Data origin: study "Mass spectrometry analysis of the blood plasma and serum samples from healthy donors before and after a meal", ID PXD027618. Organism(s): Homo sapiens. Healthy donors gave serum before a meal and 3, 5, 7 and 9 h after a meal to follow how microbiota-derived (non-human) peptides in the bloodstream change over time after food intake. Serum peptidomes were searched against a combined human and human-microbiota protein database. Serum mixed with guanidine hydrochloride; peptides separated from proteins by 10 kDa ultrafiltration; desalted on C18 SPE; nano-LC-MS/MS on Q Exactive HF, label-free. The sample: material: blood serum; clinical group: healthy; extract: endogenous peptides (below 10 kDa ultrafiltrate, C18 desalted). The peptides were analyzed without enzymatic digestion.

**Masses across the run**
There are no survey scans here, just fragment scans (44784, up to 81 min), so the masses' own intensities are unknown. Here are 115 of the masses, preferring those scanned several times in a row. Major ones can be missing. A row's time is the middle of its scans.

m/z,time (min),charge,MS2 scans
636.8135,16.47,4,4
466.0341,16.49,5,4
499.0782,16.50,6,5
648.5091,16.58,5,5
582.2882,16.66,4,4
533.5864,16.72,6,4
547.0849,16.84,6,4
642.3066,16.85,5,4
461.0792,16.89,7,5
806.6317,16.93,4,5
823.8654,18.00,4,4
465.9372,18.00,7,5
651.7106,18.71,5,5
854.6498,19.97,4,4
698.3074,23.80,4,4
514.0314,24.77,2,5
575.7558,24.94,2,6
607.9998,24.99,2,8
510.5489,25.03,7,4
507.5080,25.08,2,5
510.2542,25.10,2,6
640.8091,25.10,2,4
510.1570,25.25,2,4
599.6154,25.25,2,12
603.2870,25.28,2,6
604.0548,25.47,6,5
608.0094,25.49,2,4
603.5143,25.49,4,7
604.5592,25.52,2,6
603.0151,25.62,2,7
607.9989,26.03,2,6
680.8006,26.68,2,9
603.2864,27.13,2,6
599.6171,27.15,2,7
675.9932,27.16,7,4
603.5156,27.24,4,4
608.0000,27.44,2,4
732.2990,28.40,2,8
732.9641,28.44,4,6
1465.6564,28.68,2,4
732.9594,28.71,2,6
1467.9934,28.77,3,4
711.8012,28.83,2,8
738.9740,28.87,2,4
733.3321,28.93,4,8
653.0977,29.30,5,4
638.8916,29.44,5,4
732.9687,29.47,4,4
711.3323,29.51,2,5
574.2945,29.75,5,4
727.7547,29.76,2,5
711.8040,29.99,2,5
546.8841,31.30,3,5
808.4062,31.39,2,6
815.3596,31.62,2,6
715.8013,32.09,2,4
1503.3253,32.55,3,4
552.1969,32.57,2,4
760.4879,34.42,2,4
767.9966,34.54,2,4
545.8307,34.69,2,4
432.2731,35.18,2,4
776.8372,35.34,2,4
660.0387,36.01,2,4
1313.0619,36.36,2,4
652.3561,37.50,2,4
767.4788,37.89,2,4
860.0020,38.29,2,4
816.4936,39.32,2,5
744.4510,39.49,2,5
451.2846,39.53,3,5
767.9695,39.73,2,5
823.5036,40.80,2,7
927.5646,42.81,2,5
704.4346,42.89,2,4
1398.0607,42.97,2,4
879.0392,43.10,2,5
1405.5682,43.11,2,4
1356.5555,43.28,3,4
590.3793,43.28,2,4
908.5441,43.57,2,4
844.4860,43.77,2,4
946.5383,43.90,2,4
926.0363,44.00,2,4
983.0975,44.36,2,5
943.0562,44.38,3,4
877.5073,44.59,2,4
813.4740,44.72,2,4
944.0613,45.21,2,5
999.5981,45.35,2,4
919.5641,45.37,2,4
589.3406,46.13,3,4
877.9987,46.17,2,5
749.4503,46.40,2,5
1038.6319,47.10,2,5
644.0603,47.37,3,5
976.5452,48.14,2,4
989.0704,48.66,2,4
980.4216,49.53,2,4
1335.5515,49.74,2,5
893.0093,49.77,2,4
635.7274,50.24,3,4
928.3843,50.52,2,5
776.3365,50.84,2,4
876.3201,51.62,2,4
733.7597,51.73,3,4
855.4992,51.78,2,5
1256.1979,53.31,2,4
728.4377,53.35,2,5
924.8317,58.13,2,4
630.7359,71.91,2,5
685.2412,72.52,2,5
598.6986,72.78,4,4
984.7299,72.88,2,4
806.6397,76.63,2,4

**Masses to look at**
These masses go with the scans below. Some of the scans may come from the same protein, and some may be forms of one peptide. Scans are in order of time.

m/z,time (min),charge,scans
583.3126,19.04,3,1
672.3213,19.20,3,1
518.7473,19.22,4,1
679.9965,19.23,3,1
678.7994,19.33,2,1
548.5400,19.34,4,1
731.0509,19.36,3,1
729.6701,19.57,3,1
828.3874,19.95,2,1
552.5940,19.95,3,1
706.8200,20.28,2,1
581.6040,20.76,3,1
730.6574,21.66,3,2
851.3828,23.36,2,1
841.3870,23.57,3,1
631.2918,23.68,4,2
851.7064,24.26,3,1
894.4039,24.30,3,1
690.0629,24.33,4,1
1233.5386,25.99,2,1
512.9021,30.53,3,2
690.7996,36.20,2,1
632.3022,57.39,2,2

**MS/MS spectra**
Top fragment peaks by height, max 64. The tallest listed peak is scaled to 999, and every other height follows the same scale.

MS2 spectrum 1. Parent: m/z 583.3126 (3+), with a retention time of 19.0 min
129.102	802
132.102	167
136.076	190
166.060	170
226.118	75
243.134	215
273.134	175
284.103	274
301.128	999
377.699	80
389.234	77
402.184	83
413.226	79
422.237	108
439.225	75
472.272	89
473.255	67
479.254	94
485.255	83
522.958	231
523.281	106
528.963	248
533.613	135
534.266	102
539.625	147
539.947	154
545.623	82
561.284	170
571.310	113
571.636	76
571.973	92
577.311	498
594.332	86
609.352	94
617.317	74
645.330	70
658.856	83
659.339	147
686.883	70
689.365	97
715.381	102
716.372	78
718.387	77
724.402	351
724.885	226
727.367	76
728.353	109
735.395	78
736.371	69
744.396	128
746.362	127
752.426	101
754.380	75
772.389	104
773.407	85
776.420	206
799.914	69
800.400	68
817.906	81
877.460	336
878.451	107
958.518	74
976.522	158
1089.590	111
Best match: YHTEKLVTSKGDKEL
Conf.: 0.99
Lower-ranked matches: nothing close
Source protein: Fibrinogen alpha chain (FGA, P02671)
Explained peaks: 132.102 (y1) | 389.234 (y3) | 561.284 (y5) | 776.420 (y7) | 877.460 (y8) | 976.522 (y9) | 609.352 (y11²⁺) | 724.402 (y13²⁺) | 301.128 (b2) | 402.184 (b3) | 772.389 (b6) | 594.332 (b10²⁺) | 744.396 (b13²⁺) | 243.134 (y2-H2O) | 958.518 (y9-H2O) | 754.380 (b6-H2O) | 377.699 (b6-H2O²⁺) | 735.395 (b13-H2O²⁺) | 799.914 (b14-H2O²⁺) | 800.400 (b14-NH3²⁺) | 273.134 (a2) | 577.311 (parent-H2O³⁺) | 472.272 (internal-TEKL) | 136.076 (imm. Y)

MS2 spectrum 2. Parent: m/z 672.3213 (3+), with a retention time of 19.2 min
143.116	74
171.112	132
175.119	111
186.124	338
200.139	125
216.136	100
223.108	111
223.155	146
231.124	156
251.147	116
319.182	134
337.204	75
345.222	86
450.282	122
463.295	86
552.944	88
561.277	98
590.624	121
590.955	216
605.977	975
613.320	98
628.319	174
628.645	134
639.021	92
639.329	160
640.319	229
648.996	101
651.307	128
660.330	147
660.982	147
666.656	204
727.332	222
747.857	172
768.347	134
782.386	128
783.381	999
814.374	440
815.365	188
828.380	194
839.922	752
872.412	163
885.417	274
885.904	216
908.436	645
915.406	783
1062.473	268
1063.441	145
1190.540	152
Best match: GKSSSYSKQFTSSTSYNR
Conf.: 0.90
Lower-ranked matches: nothing close
Source protein: Fibrinogen alpha chain (FGA, P02671)
Explained peaks: 175.119 (y1) | 727.332 (y6) | 814.374 (y7) | 915.406 (y8) | 1062.473 (y9) | 1190.540 (y10) | 828.380 (y14²⁺) | 186.124 (b2) | 651.307 (y11-NH3²⁺) | 666.656 (parent-NH3³⁺)

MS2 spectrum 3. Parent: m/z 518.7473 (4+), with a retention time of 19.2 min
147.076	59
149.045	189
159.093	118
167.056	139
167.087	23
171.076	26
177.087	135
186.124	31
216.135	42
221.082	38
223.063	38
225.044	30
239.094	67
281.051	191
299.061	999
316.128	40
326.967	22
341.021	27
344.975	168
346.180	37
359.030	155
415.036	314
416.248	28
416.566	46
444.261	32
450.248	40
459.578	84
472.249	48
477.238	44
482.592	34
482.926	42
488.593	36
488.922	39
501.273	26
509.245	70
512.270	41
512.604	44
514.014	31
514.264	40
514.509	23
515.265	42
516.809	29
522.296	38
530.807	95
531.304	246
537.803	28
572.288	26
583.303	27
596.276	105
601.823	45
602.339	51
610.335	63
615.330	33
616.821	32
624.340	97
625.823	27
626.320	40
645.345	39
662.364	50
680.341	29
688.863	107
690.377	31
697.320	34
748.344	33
Best match: GKSSSYSKQFTSSTSYNRG
Conf.: 0.90
Lower-ranked matches: nothing close
Source protein: Fibrinogen alpha chain (FGA, P02671)
Explained peaks: 346.180 (y3) | 509.245 (y4) | 596.276 (y5) | 186.124 (b2) | 697.320 (b7) | 477.238 (b9²⁺)

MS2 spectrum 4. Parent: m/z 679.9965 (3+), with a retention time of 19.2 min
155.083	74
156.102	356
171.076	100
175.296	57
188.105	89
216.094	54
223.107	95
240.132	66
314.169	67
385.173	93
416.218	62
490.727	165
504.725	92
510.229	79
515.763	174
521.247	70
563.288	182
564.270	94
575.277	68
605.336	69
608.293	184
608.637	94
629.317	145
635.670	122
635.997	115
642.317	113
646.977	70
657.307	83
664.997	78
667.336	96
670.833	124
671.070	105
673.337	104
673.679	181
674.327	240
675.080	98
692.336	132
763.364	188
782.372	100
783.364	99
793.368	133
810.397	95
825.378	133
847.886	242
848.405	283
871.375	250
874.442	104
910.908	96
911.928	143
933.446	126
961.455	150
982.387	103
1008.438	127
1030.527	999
Best match: NTKESSSHHPGIAEFPSRG
Conf.: 0.99
Lower-ranked matches: nothing close
Source protein: Fibrinogen alpha chain (FGA, P02671)
Explained peaks: 416.218 (y4) | 563.288 (y5) | 692.336 (y6) | 763.364 (y7) | 1030.527 (y10) | 515.763 (y10²⁺) | 783.364 (y15²⁺) | 847.886 (y16²⁺) | 911.928 (y17²⁺) | 608.293 (y17³⁺) | 216.094 (b2) | 871.375 (b8) | 1008.438 (b9) | 504.725 (b9²⁺) | 575.277 (y11-H2O²⁺) | 188.105 (a2) | 674.327 (parent-NH3³⁺) | 314.169 (internal-IAE)

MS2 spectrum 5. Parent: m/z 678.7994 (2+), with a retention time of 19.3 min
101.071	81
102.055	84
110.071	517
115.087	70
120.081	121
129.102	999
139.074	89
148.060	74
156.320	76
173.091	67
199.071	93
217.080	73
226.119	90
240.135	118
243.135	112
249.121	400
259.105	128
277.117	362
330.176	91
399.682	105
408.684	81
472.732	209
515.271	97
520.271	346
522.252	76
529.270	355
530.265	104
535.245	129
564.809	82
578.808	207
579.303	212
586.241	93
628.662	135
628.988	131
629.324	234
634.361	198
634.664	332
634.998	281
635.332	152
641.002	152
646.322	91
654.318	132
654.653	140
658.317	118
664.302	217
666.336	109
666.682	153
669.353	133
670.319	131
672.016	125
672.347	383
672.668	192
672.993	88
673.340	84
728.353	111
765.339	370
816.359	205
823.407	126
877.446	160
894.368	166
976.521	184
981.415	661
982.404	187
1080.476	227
Best match: EFVSETESRGSE
Conf.: 0.99
Lower-ranked matches: nothing close
Source protein: Fibrinogen alpha chain (FGA, P02671)
Explained peaks: 148.060 (y1) | 535.245 (y5) | 664.302 (y6) | 765.339 (y7) | 894.368 (y8) | 981.415 (y9) | 1080.476 (y10) | 277.117 (b2) | 217.080 (y2-H2O) | 259.105 (b2-H2O) | 102.055 (a1) | 249.121 (a2) | 120.081 (imm. F)

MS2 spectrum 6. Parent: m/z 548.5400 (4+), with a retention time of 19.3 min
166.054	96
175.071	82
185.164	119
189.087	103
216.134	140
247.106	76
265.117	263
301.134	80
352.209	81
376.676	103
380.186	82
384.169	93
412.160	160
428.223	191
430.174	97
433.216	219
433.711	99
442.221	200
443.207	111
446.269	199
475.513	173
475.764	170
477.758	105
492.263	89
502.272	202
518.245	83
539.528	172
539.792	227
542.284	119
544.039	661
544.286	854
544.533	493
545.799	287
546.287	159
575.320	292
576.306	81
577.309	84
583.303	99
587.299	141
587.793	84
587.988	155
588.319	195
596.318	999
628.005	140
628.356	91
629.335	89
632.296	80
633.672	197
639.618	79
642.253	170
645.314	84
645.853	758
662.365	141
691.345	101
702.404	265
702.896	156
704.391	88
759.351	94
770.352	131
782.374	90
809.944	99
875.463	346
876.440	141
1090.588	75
Best match: EYHTEKLVTSKGDKELRTG
Conf.: 0.99
Lower-ranked matches: nothing close
Source protein: Fibrinogen alpha chain (FGA, P02671)
Explained peaks: 446.269 (y4) | 575.320 (y5) | 352.209 (y6²⁺) | 875.463 (y8) | 502.272 (y9²⁺) | 1090.588 (y10) | 545.799 (y10²⁺) | 596.318 (y11²⁺) | 645.853 (y12²⁺) | 702.404 (y13²⁺) | 587.988 (y16³⁺) | 633.672 (y17³⁺) | 475.513 (y17⁴⁺) | 430.174 (b3) | 412.160 (b3-H2O) | 642.253 (b5-H2O) | 770.352 (b6-H2O) | 442.221 (b7-H2O²⁺) | 542.284 (b9-H2O²⁺) | 265.117 (a2) | 544.039 (parent-H2O⁴⁺) | 544.286 (parent-NH3⁴⁺) | 189.087 (internal-TS) | 216.134 (internal-SK) | 475.764 (y17⁴⁺ isotope) | 544.533 (parent-NH3⁴⁺ isotope) | 588.319 (y16³⁺ isotope)

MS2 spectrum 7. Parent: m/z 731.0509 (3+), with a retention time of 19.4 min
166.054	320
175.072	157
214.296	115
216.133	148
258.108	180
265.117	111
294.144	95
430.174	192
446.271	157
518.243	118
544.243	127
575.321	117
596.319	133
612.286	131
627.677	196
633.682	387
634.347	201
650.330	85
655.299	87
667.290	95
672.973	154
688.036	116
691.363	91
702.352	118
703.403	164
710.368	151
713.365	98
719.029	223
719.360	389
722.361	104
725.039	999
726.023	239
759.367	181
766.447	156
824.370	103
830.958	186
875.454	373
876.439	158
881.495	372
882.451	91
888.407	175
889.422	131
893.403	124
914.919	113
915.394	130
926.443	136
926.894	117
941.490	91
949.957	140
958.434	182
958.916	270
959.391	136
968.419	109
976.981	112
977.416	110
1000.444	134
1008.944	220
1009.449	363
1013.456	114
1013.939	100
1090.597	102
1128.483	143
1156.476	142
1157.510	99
Same neutral mass as scan 6, in a different charge state and at about the same time. The peaks in common include scan 6's b3, y4, y5, y8, y10, y11²⁺ and y17³⁺.
Best match: EYHTEKLVTSKGDKELRTG
Conf.: 0.99
Lower-ranked matches: nothing close
Source protein: Fibrinogen alpha chain (FGA, P02671)
Explained peaks: 446.271 (y4) | 575.321 (y5) | 703.403 (y6) | 875.454 (y8) | 1090.597 (y10) | 596.319 (y11²⁺) | 766.447 (y14²⁺) | 830.958 (y15²⁺) | 881.495 (y16²⁺) | 633.682 (y17³⁺) | 688.036 (y18³⁺) | 430.174 (b3) | 941.490 (y17-NH3²⁺) | 650.330 (b11-NH3²⁺) | 265.117 (a2) | 725.039 (parent-H2O³⁺)

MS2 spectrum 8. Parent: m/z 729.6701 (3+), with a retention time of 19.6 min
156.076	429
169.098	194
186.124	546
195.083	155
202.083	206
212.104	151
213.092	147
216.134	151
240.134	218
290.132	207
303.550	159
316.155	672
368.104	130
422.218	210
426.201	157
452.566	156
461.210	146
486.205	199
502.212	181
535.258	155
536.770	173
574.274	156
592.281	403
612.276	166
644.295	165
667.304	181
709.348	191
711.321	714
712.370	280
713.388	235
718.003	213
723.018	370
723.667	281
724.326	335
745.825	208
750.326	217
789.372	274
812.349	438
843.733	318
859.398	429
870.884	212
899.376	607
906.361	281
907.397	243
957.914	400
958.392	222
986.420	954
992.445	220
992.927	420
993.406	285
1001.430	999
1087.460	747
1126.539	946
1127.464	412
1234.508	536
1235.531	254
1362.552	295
Compared with scan 2, this peptide measures about 172.05 Da heavier. The peaks in common include scan 2's b2. Moved by the same mass: scan 2's y6 to 899.376 (y8 here), y7 to 986.420 (y9 here), y8 to 1087.460 (y10 here), y9 to 1234.508 (y11 here).
Best match: GKSSSYSKQFTSSTSYNRGD
Conf.: 0.90
Lower-ranked matches: nothing close
Source protein: Fibrinogen alpha chain (FGA, P02671)
Explained peaks: 461.210 (y4) | 812.349 (y7) | 899.376 (y8) | 986.420 (y9) | 1087.460 (y10) | 1234.508 (y11) | 789.372 (y14²⁺) | 870.884 (y15²⁺) | 957.914 (y17²⁺) | 1001.430 (y18²⁺) | 186.124 (b2) | 992.445 (y18-H2O²⁺) | 992.927 (y18-NH3²⁺) | 169.098 (b2-NH3) | 592.281 (b6-H2O) | 723.667 (parent-H2O³⁺)

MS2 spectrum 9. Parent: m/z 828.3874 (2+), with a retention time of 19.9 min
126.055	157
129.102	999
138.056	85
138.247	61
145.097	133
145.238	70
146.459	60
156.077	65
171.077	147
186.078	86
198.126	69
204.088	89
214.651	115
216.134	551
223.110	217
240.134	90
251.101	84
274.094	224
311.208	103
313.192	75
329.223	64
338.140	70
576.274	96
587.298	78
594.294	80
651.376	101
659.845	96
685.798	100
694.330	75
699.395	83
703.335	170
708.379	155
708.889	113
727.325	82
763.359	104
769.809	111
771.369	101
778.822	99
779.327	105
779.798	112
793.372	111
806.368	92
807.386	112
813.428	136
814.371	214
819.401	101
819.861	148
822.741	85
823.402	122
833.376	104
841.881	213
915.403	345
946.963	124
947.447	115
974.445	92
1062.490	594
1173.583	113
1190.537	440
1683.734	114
Against scan 2, this peptide measures about 359.18 Da lighter. Shared peaks include that scan's y6, y7, y8, y9 and y10.
Best match: SYSKQFTSSTSYNR
Conf.: 0.99
Lower-ranked matches: nothing close
Source protein: Fibrinogen alpha chain (FGA, P02671)
Explained peaks: 727.325 (y6) | 814.371 (y7) | 915.403 (y8) | 1062.490 (y9) | 1190.537 (y10) | 703.335 (y12²⁺) | 251.101 (b2) | 338.140 (b3) | 594.294 (b5) | 694.330 (y12-H2O²⁺) | 576.274 (b5-H2O) | 223.110 (a2) | 819.861 (parent-NH3²⁺)

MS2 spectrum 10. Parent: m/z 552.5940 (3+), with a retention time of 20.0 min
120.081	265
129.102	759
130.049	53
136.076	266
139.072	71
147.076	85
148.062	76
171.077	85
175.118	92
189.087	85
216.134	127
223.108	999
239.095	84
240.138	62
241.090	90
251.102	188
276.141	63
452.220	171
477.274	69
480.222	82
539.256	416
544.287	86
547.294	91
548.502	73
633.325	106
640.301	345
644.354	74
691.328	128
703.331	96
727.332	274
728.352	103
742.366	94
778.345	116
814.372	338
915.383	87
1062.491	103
Same neutral mass as scan 9, at another charge and at about the same time. The peaks in common include that scan's b2, y6, y7, y9 and y12²⁺.
Best match: SYSKQFTSSTSYNR
Conf.: 0.99
Lower-ranked matches: nothing close
Source protein: Fibrinogen alpha chain (FGA, P02671)
Explained peaks: 175.118 (y1) | 452.220 (y3) | 539.256 (y4) | 640.301 (y5) | 727.332 (y6) | 814.372 (y7) | 1062.491 (y9) | 703.331 (y12²⁺) | 251.102 (b2) | 223.108 (a2) | 171.077 (internal-TS-H2O) | 189.087 (internal-TS) | 216.134 (internal-SK) | 120.081 (imm. F) | 136.076 (imm. Y)

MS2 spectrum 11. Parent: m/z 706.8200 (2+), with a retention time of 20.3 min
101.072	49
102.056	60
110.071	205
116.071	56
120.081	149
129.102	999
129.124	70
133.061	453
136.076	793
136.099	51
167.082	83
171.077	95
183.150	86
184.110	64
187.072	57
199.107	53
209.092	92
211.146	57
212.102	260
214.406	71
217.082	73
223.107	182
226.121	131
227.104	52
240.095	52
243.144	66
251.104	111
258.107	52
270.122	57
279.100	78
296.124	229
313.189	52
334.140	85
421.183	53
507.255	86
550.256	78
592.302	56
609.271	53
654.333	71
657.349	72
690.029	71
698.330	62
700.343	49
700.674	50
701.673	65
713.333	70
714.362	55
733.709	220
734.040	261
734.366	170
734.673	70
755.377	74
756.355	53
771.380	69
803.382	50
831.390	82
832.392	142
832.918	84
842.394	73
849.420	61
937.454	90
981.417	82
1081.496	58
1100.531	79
Best match: YSKQFTSSTSYN
Conf.: 0.95
Lower-ranked matches: nothing close
Source protein: Fibrinogen alpha chain (FGA, P02671)
Explained peaks: 133.061 (y1) | 296.124 (y2) | 251.104 (b2) | 507.255 (b4) | 654.333 (b5) | 755.377 (b6) | 842.394 (b7) | 279.100 (y2-NH3) | 550.256 (b10-H2O²⁺) | 223.107 (a2) | 101.072 (imm. Q) | 120.081 (imm. F) | 136.076 (imm. Y)

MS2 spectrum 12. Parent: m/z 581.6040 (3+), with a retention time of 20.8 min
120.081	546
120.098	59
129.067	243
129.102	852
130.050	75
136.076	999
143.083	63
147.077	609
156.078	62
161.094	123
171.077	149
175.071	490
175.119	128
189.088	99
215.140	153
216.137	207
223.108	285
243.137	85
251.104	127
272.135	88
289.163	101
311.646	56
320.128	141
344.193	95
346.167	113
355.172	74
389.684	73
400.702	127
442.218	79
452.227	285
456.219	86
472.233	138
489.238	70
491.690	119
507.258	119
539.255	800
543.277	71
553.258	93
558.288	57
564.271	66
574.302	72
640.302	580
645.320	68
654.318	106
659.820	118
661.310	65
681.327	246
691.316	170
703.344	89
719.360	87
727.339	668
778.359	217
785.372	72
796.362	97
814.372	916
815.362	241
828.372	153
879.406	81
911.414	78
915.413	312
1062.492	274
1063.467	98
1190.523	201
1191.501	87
Compared with scan 9, this peptide measures about 87.03 Da heavier. The peaks in common include that scan's y6, y7, y8, y9, y10 and y12²⁺. Shifted by that mass: that scan's b5 to 681.327 (b6 here).
Best match: SSYSKQFTSSTSYNR
Conf.: 0.99
Lower-ranked matches: nothing close
Source protein: Fibrinogen alpha chain (FGA, P02671)
Explained peaks: 175.119 (y1) | 289.163 (y2) | 452.227 (y3) | 539.255 (y4) | 640.302 (y5) | 727.339 (y6) | 814.372 (y7) | 915.413 (y8) | 1062.492 (y9) | 1190.523 (y10) | 659.820 (y11²⁺) | 703.344 (y12²⁺) | 828.372 (y14²⁺) | 175.071 (b2) | 553.258 (b5) | 681.327 (b6) | 272.135 (y2-NH3) | 311.646 (y5-H2O²⁺) | 355.172 (y6-H2O²⁺) | 796.362 (y7-H2O) | 320.128 (b3-H2O) | 911.414 (b8-H2O) | 456.219 (b8-H2O²⁺) | 147.077 (a2) | 161.094 (internal-TS-CO) | 171.077 (internal-TS-H2O) | 189.088 (internal-TS) | 216.137 (internal-SK) | 223.108 (internal-SY-CO) | 251.104 (internal-SY) | 344.193 (internal-SKQ) | 507.258 (internal-YSKQ) | 120.081 (imm. F) | 136.076 (imm. Y)

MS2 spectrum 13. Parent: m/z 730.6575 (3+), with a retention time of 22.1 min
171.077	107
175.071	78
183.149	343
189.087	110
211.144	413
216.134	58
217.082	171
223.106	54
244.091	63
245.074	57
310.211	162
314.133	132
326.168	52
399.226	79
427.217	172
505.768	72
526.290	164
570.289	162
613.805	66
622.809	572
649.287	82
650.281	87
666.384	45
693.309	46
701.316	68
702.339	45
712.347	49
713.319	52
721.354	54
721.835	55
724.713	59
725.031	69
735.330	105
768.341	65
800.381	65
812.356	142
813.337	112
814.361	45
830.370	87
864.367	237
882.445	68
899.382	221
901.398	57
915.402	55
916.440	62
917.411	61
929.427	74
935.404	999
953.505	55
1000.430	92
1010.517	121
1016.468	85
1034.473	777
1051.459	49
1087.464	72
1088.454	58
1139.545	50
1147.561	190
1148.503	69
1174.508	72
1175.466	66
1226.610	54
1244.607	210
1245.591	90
Against scan 12, this peptide measures about 447.16 Da heavier. The peaks in common include that scan's b2. Shifted by that mass: scan 12's y3 to 899.382 (y8 here), y5 to 1087.464 (y10 here), y6 to 1174.508 (y11 here).
Best match: SSSYSKQFTSSTSYNRGDST
Conf.: 0.90
Lower-ranked matches: nothing close
Source protein: Fibrinogen alpha chain (FGA, P02671)
Explained peaks: 649.287 (y6) | 812.356 (y7) | 899.382 (y8) | 1000.430 (y9) | 1087.464 (y10) | 1174.508 (y11) | 175.071 (b2) | 768.341 (b7) | 1016.468 (b9) | 189.087 (y2-H2O) | 244.091 (b3-H2O)

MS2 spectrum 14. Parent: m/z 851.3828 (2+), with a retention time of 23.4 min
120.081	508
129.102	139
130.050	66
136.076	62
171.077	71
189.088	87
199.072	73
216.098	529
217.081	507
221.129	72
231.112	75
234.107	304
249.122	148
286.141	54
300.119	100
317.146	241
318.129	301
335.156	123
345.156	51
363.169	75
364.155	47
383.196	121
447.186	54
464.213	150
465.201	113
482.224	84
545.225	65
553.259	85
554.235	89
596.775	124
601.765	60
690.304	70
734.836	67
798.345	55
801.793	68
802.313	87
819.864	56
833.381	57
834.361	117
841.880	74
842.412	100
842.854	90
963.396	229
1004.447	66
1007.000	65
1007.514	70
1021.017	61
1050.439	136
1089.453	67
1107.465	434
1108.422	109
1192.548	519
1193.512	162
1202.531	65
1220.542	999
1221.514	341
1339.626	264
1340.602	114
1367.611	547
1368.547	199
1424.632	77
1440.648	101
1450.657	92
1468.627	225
Best match: SETESRGSESGIFTNT
Conf.: 0.99
Lower-ranked matches: nothing close
Source protein: Fibrinogen alpha chain (FGA, P02671)
Explained peaks: 234.107 (y2) | 335.156 (y3) | 482.224 (y4) | 217.081 (b2) | 318.129 (b3) | 690.304 (b6) | 834.361 (b8) | 963.396 (b9) | 1050.439 (b10) | 1107.465 (b11) | 554.235 (b11²⁺) | 1220.542 (b12) | 1367.611 (b13) | 1468.627 (b14) | 734.836 (b14²⁺) | 216.098 (y2-H2O) | 317.146 (y3-H2O) | 464.213 (y4-H2O) | 465.201 (y4-NH3) | 199.072 (b2-H2O) | 300.119 (b3-H2O) | 1089.453 (b11-H2O) | 545.225 (b11-H2O²⁺) | 1202.531 (b12-H2O) | 601.765 (b12-H2O²⁺) | 1450.657 (b14-H2O) | 189.088 (a2) | 1192.548 (a12) | 842.854 (parent-NH3²⁺) | 221.129 (internal-FT-CO) | 231.112 (internal-FT-H2O) | 249.122 (internal-FT) | 345.156 (internal-FTN-H2O) | 363.169 (internal-FTN) | 120.081 (imm. F)

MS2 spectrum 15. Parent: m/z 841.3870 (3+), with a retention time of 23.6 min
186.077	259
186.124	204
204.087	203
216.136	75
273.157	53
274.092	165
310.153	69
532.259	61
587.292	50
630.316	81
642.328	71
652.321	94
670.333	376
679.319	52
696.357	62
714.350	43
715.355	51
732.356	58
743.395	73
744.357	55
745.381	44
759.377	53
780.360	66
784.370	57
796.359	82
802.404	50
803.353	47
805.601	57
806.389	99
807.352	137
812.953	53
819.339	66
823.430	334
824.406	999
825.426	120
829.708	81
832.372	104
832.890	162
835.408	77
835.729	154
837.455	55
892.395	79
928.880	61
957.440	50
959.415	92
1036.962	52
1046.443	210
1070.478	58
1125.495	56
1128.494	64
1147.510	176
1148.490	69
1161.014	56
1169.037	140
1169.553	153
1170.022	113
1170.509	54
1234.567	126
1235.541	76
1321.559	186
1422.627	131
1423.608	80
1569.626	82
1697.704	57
Against scan 8, this peptide measures about 335.15 Da heavier. Shared peaks include that scan's b2. Shifted by that mass, divided by the ion's charge: that scan's y4 to 796.359 (y7 here), y7 to 1147.510 (y10 here), y9 to 1321.559 (y12 here), y10 to 1422.627 (y13 here), y17²⁺ to 1125.495 (y20²⁺ here).
Best match: GKSSSYSKQFTSSTSYNRGDSTF
Conf.: 0.90
Lower-ranked matches: nothing close
Source protein: Fibrinogen alpha chain (FGA, P02671)
Explained peaks: 796.359 (y7) | 959.415 (y8) | 1046.443 (y9) | 1147.510 (y10) | 1321.559 (y12) | 1422.627 (y13) | 1125.495 (y20²⁺) | 1169.037 (y21²⁺) | 186.124 (b2) | 273.157 (b3) | 825.426 (b8) | 1128.494 (b21²⁺) | 679.319 (b13-H2O²⁺) | 1170.022 (b22-H2O²⁺) | 1170.509 (b22-NH3²⁺)

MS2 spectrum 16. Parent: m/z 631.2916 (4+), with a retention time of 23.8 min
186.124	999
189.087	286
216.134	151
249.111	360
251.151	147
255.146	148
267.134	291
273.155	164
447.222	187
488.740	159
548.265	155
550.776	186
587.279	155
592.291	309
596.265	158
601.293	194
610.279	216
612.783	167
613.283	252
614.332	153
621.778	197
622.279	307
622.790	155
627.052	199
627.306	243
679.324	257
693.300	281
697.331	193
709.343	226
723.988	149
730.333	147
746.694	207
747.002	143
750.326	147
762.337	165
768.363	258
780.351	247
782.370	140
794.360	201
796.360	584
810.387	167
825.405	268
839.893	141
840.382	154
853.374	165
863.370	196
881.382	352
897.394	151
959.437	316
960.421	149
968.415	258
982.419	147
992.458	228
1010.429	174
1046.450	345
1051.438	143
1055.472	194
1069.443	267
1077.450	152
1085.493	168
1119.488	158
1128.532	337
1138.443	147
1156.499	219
Same neutral mass as scan 15, in a different charge state and at about the same time. Recurring here: that scan's b2, b3, y7 and y9.
Best match: GKSSSYSKQFTSSTSYNRGDSTF
Conf.: 0.99
Lower-ranked matches: nothing close
Source protein: Fibrinogen alpha chain (FGA, P02671)
Explained peaks: 267.134 (y2) | 796.360 (y7) | 959.437 (y8) | 1046.450 (y9) | 186.124 (b2) | 273.155 (b3) | 447.222 (b5) | 610.279 (b6) | 825.405 (b8) | 550.776 (b10²⁺) | 601.293 (b11²⁺) | 782.370 (b15²⁺) | 1128.532 (b21²⁺) | 840.382 (y15-H2O²⁺) | 255.146 (b3-H2O) | 592.291 (b11-H2O²⁺) | 679.324 (b13-H2O²⁺) | 730.333 (b14-NH3²⁺) | 1119.488 (b21-H2O²⁺)

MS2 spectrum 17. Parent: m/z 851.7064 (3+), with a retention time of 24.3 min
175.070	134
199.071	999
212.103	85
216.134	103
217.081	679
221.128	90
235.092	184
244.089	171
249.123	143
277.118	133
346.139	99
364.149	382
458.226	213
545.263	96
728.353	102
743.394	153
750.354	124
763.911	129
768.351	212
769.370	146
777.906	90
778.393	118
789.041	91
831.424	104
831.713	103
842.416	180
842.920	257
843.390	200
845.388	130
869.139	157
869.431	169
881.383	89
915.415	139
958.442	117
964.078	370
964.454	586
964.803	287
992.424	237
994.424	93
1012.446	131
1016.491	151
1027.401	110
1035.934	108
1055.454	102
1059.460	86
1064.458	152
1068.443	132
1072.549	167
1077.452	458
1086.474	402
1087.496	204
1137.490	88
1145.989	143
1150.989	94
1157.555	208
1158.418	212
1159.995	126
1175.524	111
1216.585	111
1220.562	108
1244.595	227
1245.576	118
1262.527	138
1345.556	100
Compared with scan 13, the neutral mass is about 363.15 Da heavier. Shared peaks include that scan's b2 and b7. Shifted by that mass: scan 13's y6 to 1012.446 (y9 here), y8 to 1262.527 (y11 here).
Best match: SSSYSKQFTSSTSYNRGDSTFES
Conf.: 0.90
Lower-ranked matches: nothing close
Source protein: Fibrinogen alpha chain (FGA, P02671)
Explained peaks: 235.092 (y2) | 1012.446 (y9) | 1262.527 (y11) | 175.070 (b2) | 768.351 (b7) | 915.415 (b8) | 992.424 (b18²⁺) | 1035.934 (b19²⁺) | 1086.474 (b20²⁺) | 1159.995 (b21²⁺) | 217.081 (y2-H2O) | 364.149 (y3-H2O) | 994.424 (y9-H2O) | 1345.556 (y12-H2O) | 1137.490 (y20-H2O²⁺) | 244.089 (b3-H2O) | 750.354 (b7-H2O) | 1077.452 (b20-H2O²⁺) | 1150.989 (b21-H2O²⁺)

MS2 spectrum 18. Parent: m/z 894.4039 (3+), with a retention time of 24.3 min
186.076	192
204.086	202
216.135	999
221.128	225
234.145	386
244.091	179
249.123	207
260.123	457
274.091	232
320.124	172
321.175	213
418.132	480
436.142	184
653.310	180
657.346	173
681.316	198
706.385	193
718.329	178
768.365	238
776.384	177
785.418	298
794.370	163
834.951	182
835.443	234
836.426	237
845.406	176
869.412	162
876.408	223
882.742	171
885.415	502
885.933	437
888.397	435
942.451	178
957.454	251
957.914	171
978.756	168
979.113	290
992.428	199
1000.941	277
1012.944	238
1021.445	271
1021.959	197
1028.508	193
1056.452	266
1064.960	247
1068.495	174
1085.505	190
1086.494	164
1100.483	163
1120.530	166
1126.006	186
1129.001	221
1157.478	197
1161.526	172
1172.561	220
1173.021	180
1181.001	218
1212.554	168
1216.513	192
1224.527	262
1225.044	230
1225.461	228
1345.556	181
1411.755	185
Compared with scan 12, this peptide measures about 938.40 Da heavier. The peaks in common include that scan's b6. Shifted by that mass, divided by the ion's charge: scan 12's y11²⁺ to 1129.001 (y20²⁺ here), y12²⁺ to 1172.561 (y21²⁺ here).
Best match: SSYSKQFTSSTSYNRGDSTFESKS
Conf.: 0.90
Lower-ranked matches: nothing close
Source protein: Fibrinogen alpha chain (FGA, P02671)
Explained peaks: 234.145 (y2) | 321.175 (y3) | 1000.941 (y18²⁺) | 1064.960 (y19²⁺) | 1129.001 (y20²⁺) | 1172.561 (y21²⁺) | 681.316 (b6) | 992.428 (b18²⁺) | 1181.001 (b21²⁺) | 1224.527 (b22²⁺) | 216.135 (y2-H2O) | 1056.452 (y19-NH3²⁺) | 1120.530 (y20-NH3²⁺) | 320.124 (b3-H2O) | 1085.505 (b10-H2O) | 1086.494 (b10-NH3) | 888.397 (parent-H2O³⁺)

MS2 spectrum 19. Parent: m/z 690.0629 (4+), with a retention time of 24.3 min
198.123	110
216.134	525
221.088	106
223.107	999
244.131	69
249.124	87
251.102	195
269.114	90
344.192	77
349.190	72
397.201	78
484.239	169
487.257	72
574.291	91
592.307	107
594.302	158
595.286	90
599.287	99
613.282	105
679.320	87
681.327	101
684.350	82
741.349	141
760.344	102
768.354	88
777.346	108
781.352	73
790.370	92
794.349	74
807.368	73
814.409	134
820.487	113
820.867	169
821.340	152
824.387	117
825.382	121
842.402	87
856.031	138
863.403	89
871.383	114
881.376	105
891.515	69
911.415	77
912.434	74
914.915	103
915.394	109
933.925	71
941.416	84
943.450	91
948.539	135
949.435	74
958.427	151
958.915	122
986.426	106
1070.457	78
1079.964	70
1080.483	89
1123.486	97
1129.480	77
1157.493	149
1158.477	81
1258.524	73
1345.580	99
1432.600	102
Best match: SYSKQFTSSTSYNRGDSTFESKSY
Conf.: 0.99
Lower-ranked matches: nothing close
Source protein: Fibrinogen alpha chain (FGA, P02671)
Explained peaks: 269.114 (y2) | 397.201 (y3) | 484.239 (y4) | 613.282 (y5) | 760.344 (y6) | 777.346 (y13²⁺) | 820.867 (y14²⁺) | 871.383 (y15²⁺) | 914.915 (y16²⁺) | 958.427 (y17²⁺) | 807.368 (y21³⁺) | 251.102 (b2) | 741.349 (b6) | 842.402 (b7) | 768.354 (y13-H2O²⁺) | 824.387 (b7-H2O) | 825.382 (b7-NH3) | 911.415 (b8-H2O) | 223.107 (a2) | 814.409 (a7) | 344.192 (internal-SKQ)

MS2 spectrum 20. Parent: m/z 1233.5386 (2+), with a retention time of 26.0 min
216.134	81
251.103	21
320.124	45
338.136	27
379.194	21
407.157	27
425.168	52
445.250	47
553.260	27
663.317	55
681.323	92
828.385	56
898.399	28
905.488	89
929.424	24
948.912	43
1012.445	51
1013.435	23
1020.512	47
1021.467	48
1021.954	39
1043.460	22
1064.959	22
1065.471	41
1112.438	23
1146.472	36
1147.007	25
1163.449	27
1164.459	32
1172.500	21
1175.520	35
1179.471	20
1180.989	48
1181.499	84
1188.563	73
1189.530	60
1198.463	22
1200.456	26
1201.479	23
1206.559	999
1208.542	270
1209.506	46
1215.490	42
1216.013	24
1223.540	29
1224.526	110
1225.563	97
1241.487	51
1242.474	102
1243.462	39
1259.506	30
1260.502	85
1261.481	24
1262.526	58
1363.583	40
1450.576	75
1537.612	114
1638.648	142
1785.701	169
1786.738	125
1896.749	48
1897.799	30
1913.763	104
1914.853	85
Against scan 17, the neutral mass is about 87.03 Da lighter. Recurring here: that scan's y9 and y11. Shifted by that mass, divided by the ion's charge: that scan's b7 to 681.323 (b6 here), b8 to 828.385 (b7 here), b18²⁺ to 948.912 (b17²⁺ here).
Best match: SSYSKQFTSSTSYNRGDSTFES
Conf.: 0.99
Lower-ranked matches: nothing close
Source protein: Fibrinogen alpha chain (FGA, P02671)
Explained peaks: 898.399 (y8) | 1012.445 (y9) | 1175.520 (y10) | 1262.526 (y11) | 1363.583 (y12) | 1537.612 (y14) | 1021.467 (y18²⁺) | 1064.959 (y19²⁺) | 338.136 (b3) | 425.168 (b4) | 553.260 (b5) | 681.323 (b6) | 828.385 (b7) | 929.424 (b8) | 948.912 (b17²⁺) | 1181.499 (y21-NH3²⁺) | 320.124 (b3-H2O) | 407.157 (b4-H2O) | 663.317 (b6-H2O) | 1172.500 (b21-NH3²⁺) | 1224.526 (parent-H2O²⁺)

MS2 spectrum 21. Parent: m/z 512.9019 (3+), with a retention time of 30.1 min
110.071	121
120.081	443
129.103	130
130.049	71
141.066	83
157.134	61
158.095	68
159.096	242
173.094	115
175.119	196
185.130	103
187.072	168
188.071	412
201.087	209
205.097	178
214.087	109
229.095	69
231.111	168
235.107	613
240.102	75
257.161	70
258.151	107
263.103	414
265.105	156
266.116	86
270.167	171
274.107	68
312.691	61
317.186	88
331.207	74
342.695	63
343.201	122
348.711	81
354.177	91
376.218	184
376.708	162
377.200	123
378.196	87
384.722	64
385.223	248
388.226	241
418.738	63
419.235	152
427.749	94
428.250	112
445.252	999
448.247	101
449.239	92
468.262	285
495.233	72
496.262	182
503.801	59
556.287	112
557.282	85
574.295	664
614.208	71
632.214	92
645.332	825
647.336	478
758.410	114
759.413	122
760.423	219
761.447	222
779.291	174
Best match: ADSGEGDFLAEGGGVR
Conf.: 0.99
Lower-ranked matches: nothing close
Source protein: Fibrinogen alpha chain (FGA, P02671)
Explained peaks: 175.119 (y1) | 331.207 (y3) | 388.226 (y4) | 445.252 (y5) | 574.295 (y6) | 645.332 (y7) | 758.410 (y8) | 187.072 (b2) | 274.107 (b3) | 632.214 (b7) | 779.291 (b8) | 158.095 (y1-NH3) | 257.161 (y2-NH3) | 556.287 (y6-H2O) | 614.208 (b7-H2O) | 120.081 (imm. F)

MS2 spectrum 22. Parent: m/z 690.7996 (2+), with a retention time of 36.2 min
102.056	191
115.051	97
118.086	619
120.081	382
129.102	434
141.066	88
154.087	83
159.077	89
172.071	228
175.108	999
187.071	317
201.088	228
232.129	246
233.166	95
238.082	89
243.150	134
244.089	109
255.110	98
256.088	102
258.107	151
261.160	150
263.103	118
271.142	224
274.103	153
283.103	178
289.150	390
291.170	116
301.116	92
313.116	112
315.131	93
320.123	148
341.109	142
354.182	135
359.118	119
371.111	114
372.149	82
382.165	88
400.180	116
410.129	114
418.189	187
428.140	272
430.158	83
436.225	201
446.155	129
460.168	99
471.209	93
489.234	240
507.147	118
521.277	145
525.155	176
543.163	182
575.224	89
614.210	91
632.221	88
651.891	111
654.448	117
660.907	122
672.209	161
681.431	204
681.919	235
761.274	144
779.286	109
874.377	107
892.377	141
Compared with scan 21, this peptide measures about 156.10 Da lighter. The peaks in common include that scan's b2, b3, b7 and b8. Shifted by that mass: scan 21's y3 to 175.108 (y2 here), y4 to 232.129 (y3 here), y5 to 289.150 (y4 here), y6 to 418.189 (y5 here), y7 to 489.234 (y6 here).
Best match: ADSGEGDFLAEGGGV
Conf.: 0.99
Lower-ranked matches: nothing close
Source protein: Fibrinogen alpha chain (FGA, P02671)
Explained peaks: 118.086 (y1) | 175.108 (y2) | 232.129 (y3) | 289.150 (y4) | 418.189 (y5) | 489.234 (y6) | 187.071 (b2) | 274.103 (b3) | 460.168 (b5) | 632.221 (b7) | 779.286 (b8) | 892.377 (b9) | 271.142 (y4-H2O) | 400.180 (y5-H2O) | 313.116 (b4-H2O) | 614.210 (b7-H2O) | 761.274 (b8-H2O) | 159.077 (a2) | 115.051 (internal-GG) | 172.071 (internal-GGG) | 201.088 (internal-AE) | 233.166 (internal-FL-CO) | 258.107 (internal-AEG) | 261.160 (internal-FL) | 263.103 (internal-DF) | 301.116 (internal-EGGG) | 315.131 (internal-AEGG) | 320.123 (internal-GDF) | 359.118 (internal-GEGD) | 102.056 (imm. E) | 120.081 (imm. F)

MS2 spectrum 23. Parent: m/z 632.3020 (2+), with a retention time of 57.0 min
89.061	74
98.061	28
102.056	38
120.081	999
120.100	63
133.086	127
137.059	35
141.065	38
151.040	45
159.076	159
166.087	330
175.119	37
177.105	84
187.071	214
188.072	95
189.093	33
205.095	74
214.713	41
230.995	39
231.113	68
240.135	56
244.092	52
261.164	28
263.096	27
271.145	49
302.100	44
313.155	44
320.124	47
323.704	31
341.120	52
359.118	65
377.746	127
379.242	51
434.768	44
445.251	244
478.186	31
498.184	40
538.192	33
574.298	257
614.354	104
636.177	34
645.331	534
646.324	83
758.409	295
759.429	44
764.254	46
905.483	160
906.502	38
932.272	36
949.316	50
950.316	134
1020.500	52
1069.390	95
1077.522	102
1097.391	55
Compared with scan 21, this peptide measures about 273.09 Da lighter. The peaks in common include scan 21's y1, y5, y6, y7 and y8. Shifted by that mass: scan 21's b7 to 359.118 (b4 here).
Best match: GEGDFLAEGGGVR
Conf.: 0.99
Lower-ranked matches: nothing close
Source protein: Fibrinogen alpha chain (FGA, P02671)
Explained peaks: 175.119 (y1) | 445.251 (y5) | 574.298 (y6) | 645.331 (y7) | 758.409 (y8) | 905.483 (y9) | 1020.500 (y10) | 1077.522 (y11) | 187.071 (b2) | 244.092 (b3) | 359.118 (b4) | 159.076 (a2) | 302.100 (internal-EGD) | 320.124 (internal-GDF) | 102.056 (imm. E) | 120.081 (imm. F)

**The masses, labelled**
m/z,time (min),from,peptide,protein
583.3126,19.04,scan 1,YHTEKLVTSKGDKEL,FGA
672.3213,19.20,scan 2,GKSSSYSKQFTSSTSYNR,FGA
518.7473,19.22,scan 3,GKSSSYSKQFTSSTSYNRG,FGA
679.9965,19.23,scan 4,NTKESSSHHPGIAEFPSRG,FGA
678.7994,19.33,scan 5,EFVSETESRGSE,FGA
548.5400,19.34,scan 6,EYHTEKLVTSKGDKELRTG,FGA
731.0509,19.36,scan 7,EYHTEKLVTSKGDKELRTG,FGA
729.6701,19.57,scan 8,GKSSSYSKQFTSSTSYNRGD,FGA
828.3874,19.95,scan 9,SYSKQFTSSTSYNR,FGA
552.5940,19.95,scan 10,SYSKQFTSSTSYNR,FGA
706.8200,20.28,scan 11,YSKQFTSSTSYN,FGA
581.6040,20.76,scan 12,SSYSKQFTSSTSYNR,FGA
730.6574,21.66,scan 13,SSSYSKQFTSSTSYNRGDST,FGA
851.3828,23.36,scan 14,SETESRGSESGIFTNT,FGA
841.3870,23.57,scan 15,GKSSSYSKQFTSSTSYNRGDSTF,FGA
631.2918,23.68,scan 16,GKSSSYSKQFTSSTSYNRGDSTF,FGA
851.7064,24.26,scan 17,SSSYSKQFTSSTSYNRGDSTFES,FGA
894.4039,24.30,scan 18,SSYSKQFTSSTSYNRGDSTFESKS,FGA
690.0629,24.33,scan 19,SYSKQFTSSTSYNRGDSTFESKSY,FGA
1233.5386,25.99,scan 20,SSYSKQFTSSTSYNRGDSTFES,FGA
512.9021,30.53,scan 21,ADSGEGDFLAEGGGVR,FGA
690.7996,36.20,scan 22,ADSGEGDFLAEGGGV,FGA
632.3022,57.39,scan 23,GEGDFLAEGGGVR,FGA

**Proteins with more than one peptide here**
- Scans 1, 2, 3, 4, 5, 6, 7, 8, 9, 10, 11, 12, 13, 14, 15, 16, 17, 18, 19, 20, 21, 22 and 23: 20 peptides of Fibrinogen alpha chain (FGA, P02671). These scans cover residues 20-35, 427-445 and 539-601 of its 866 residues.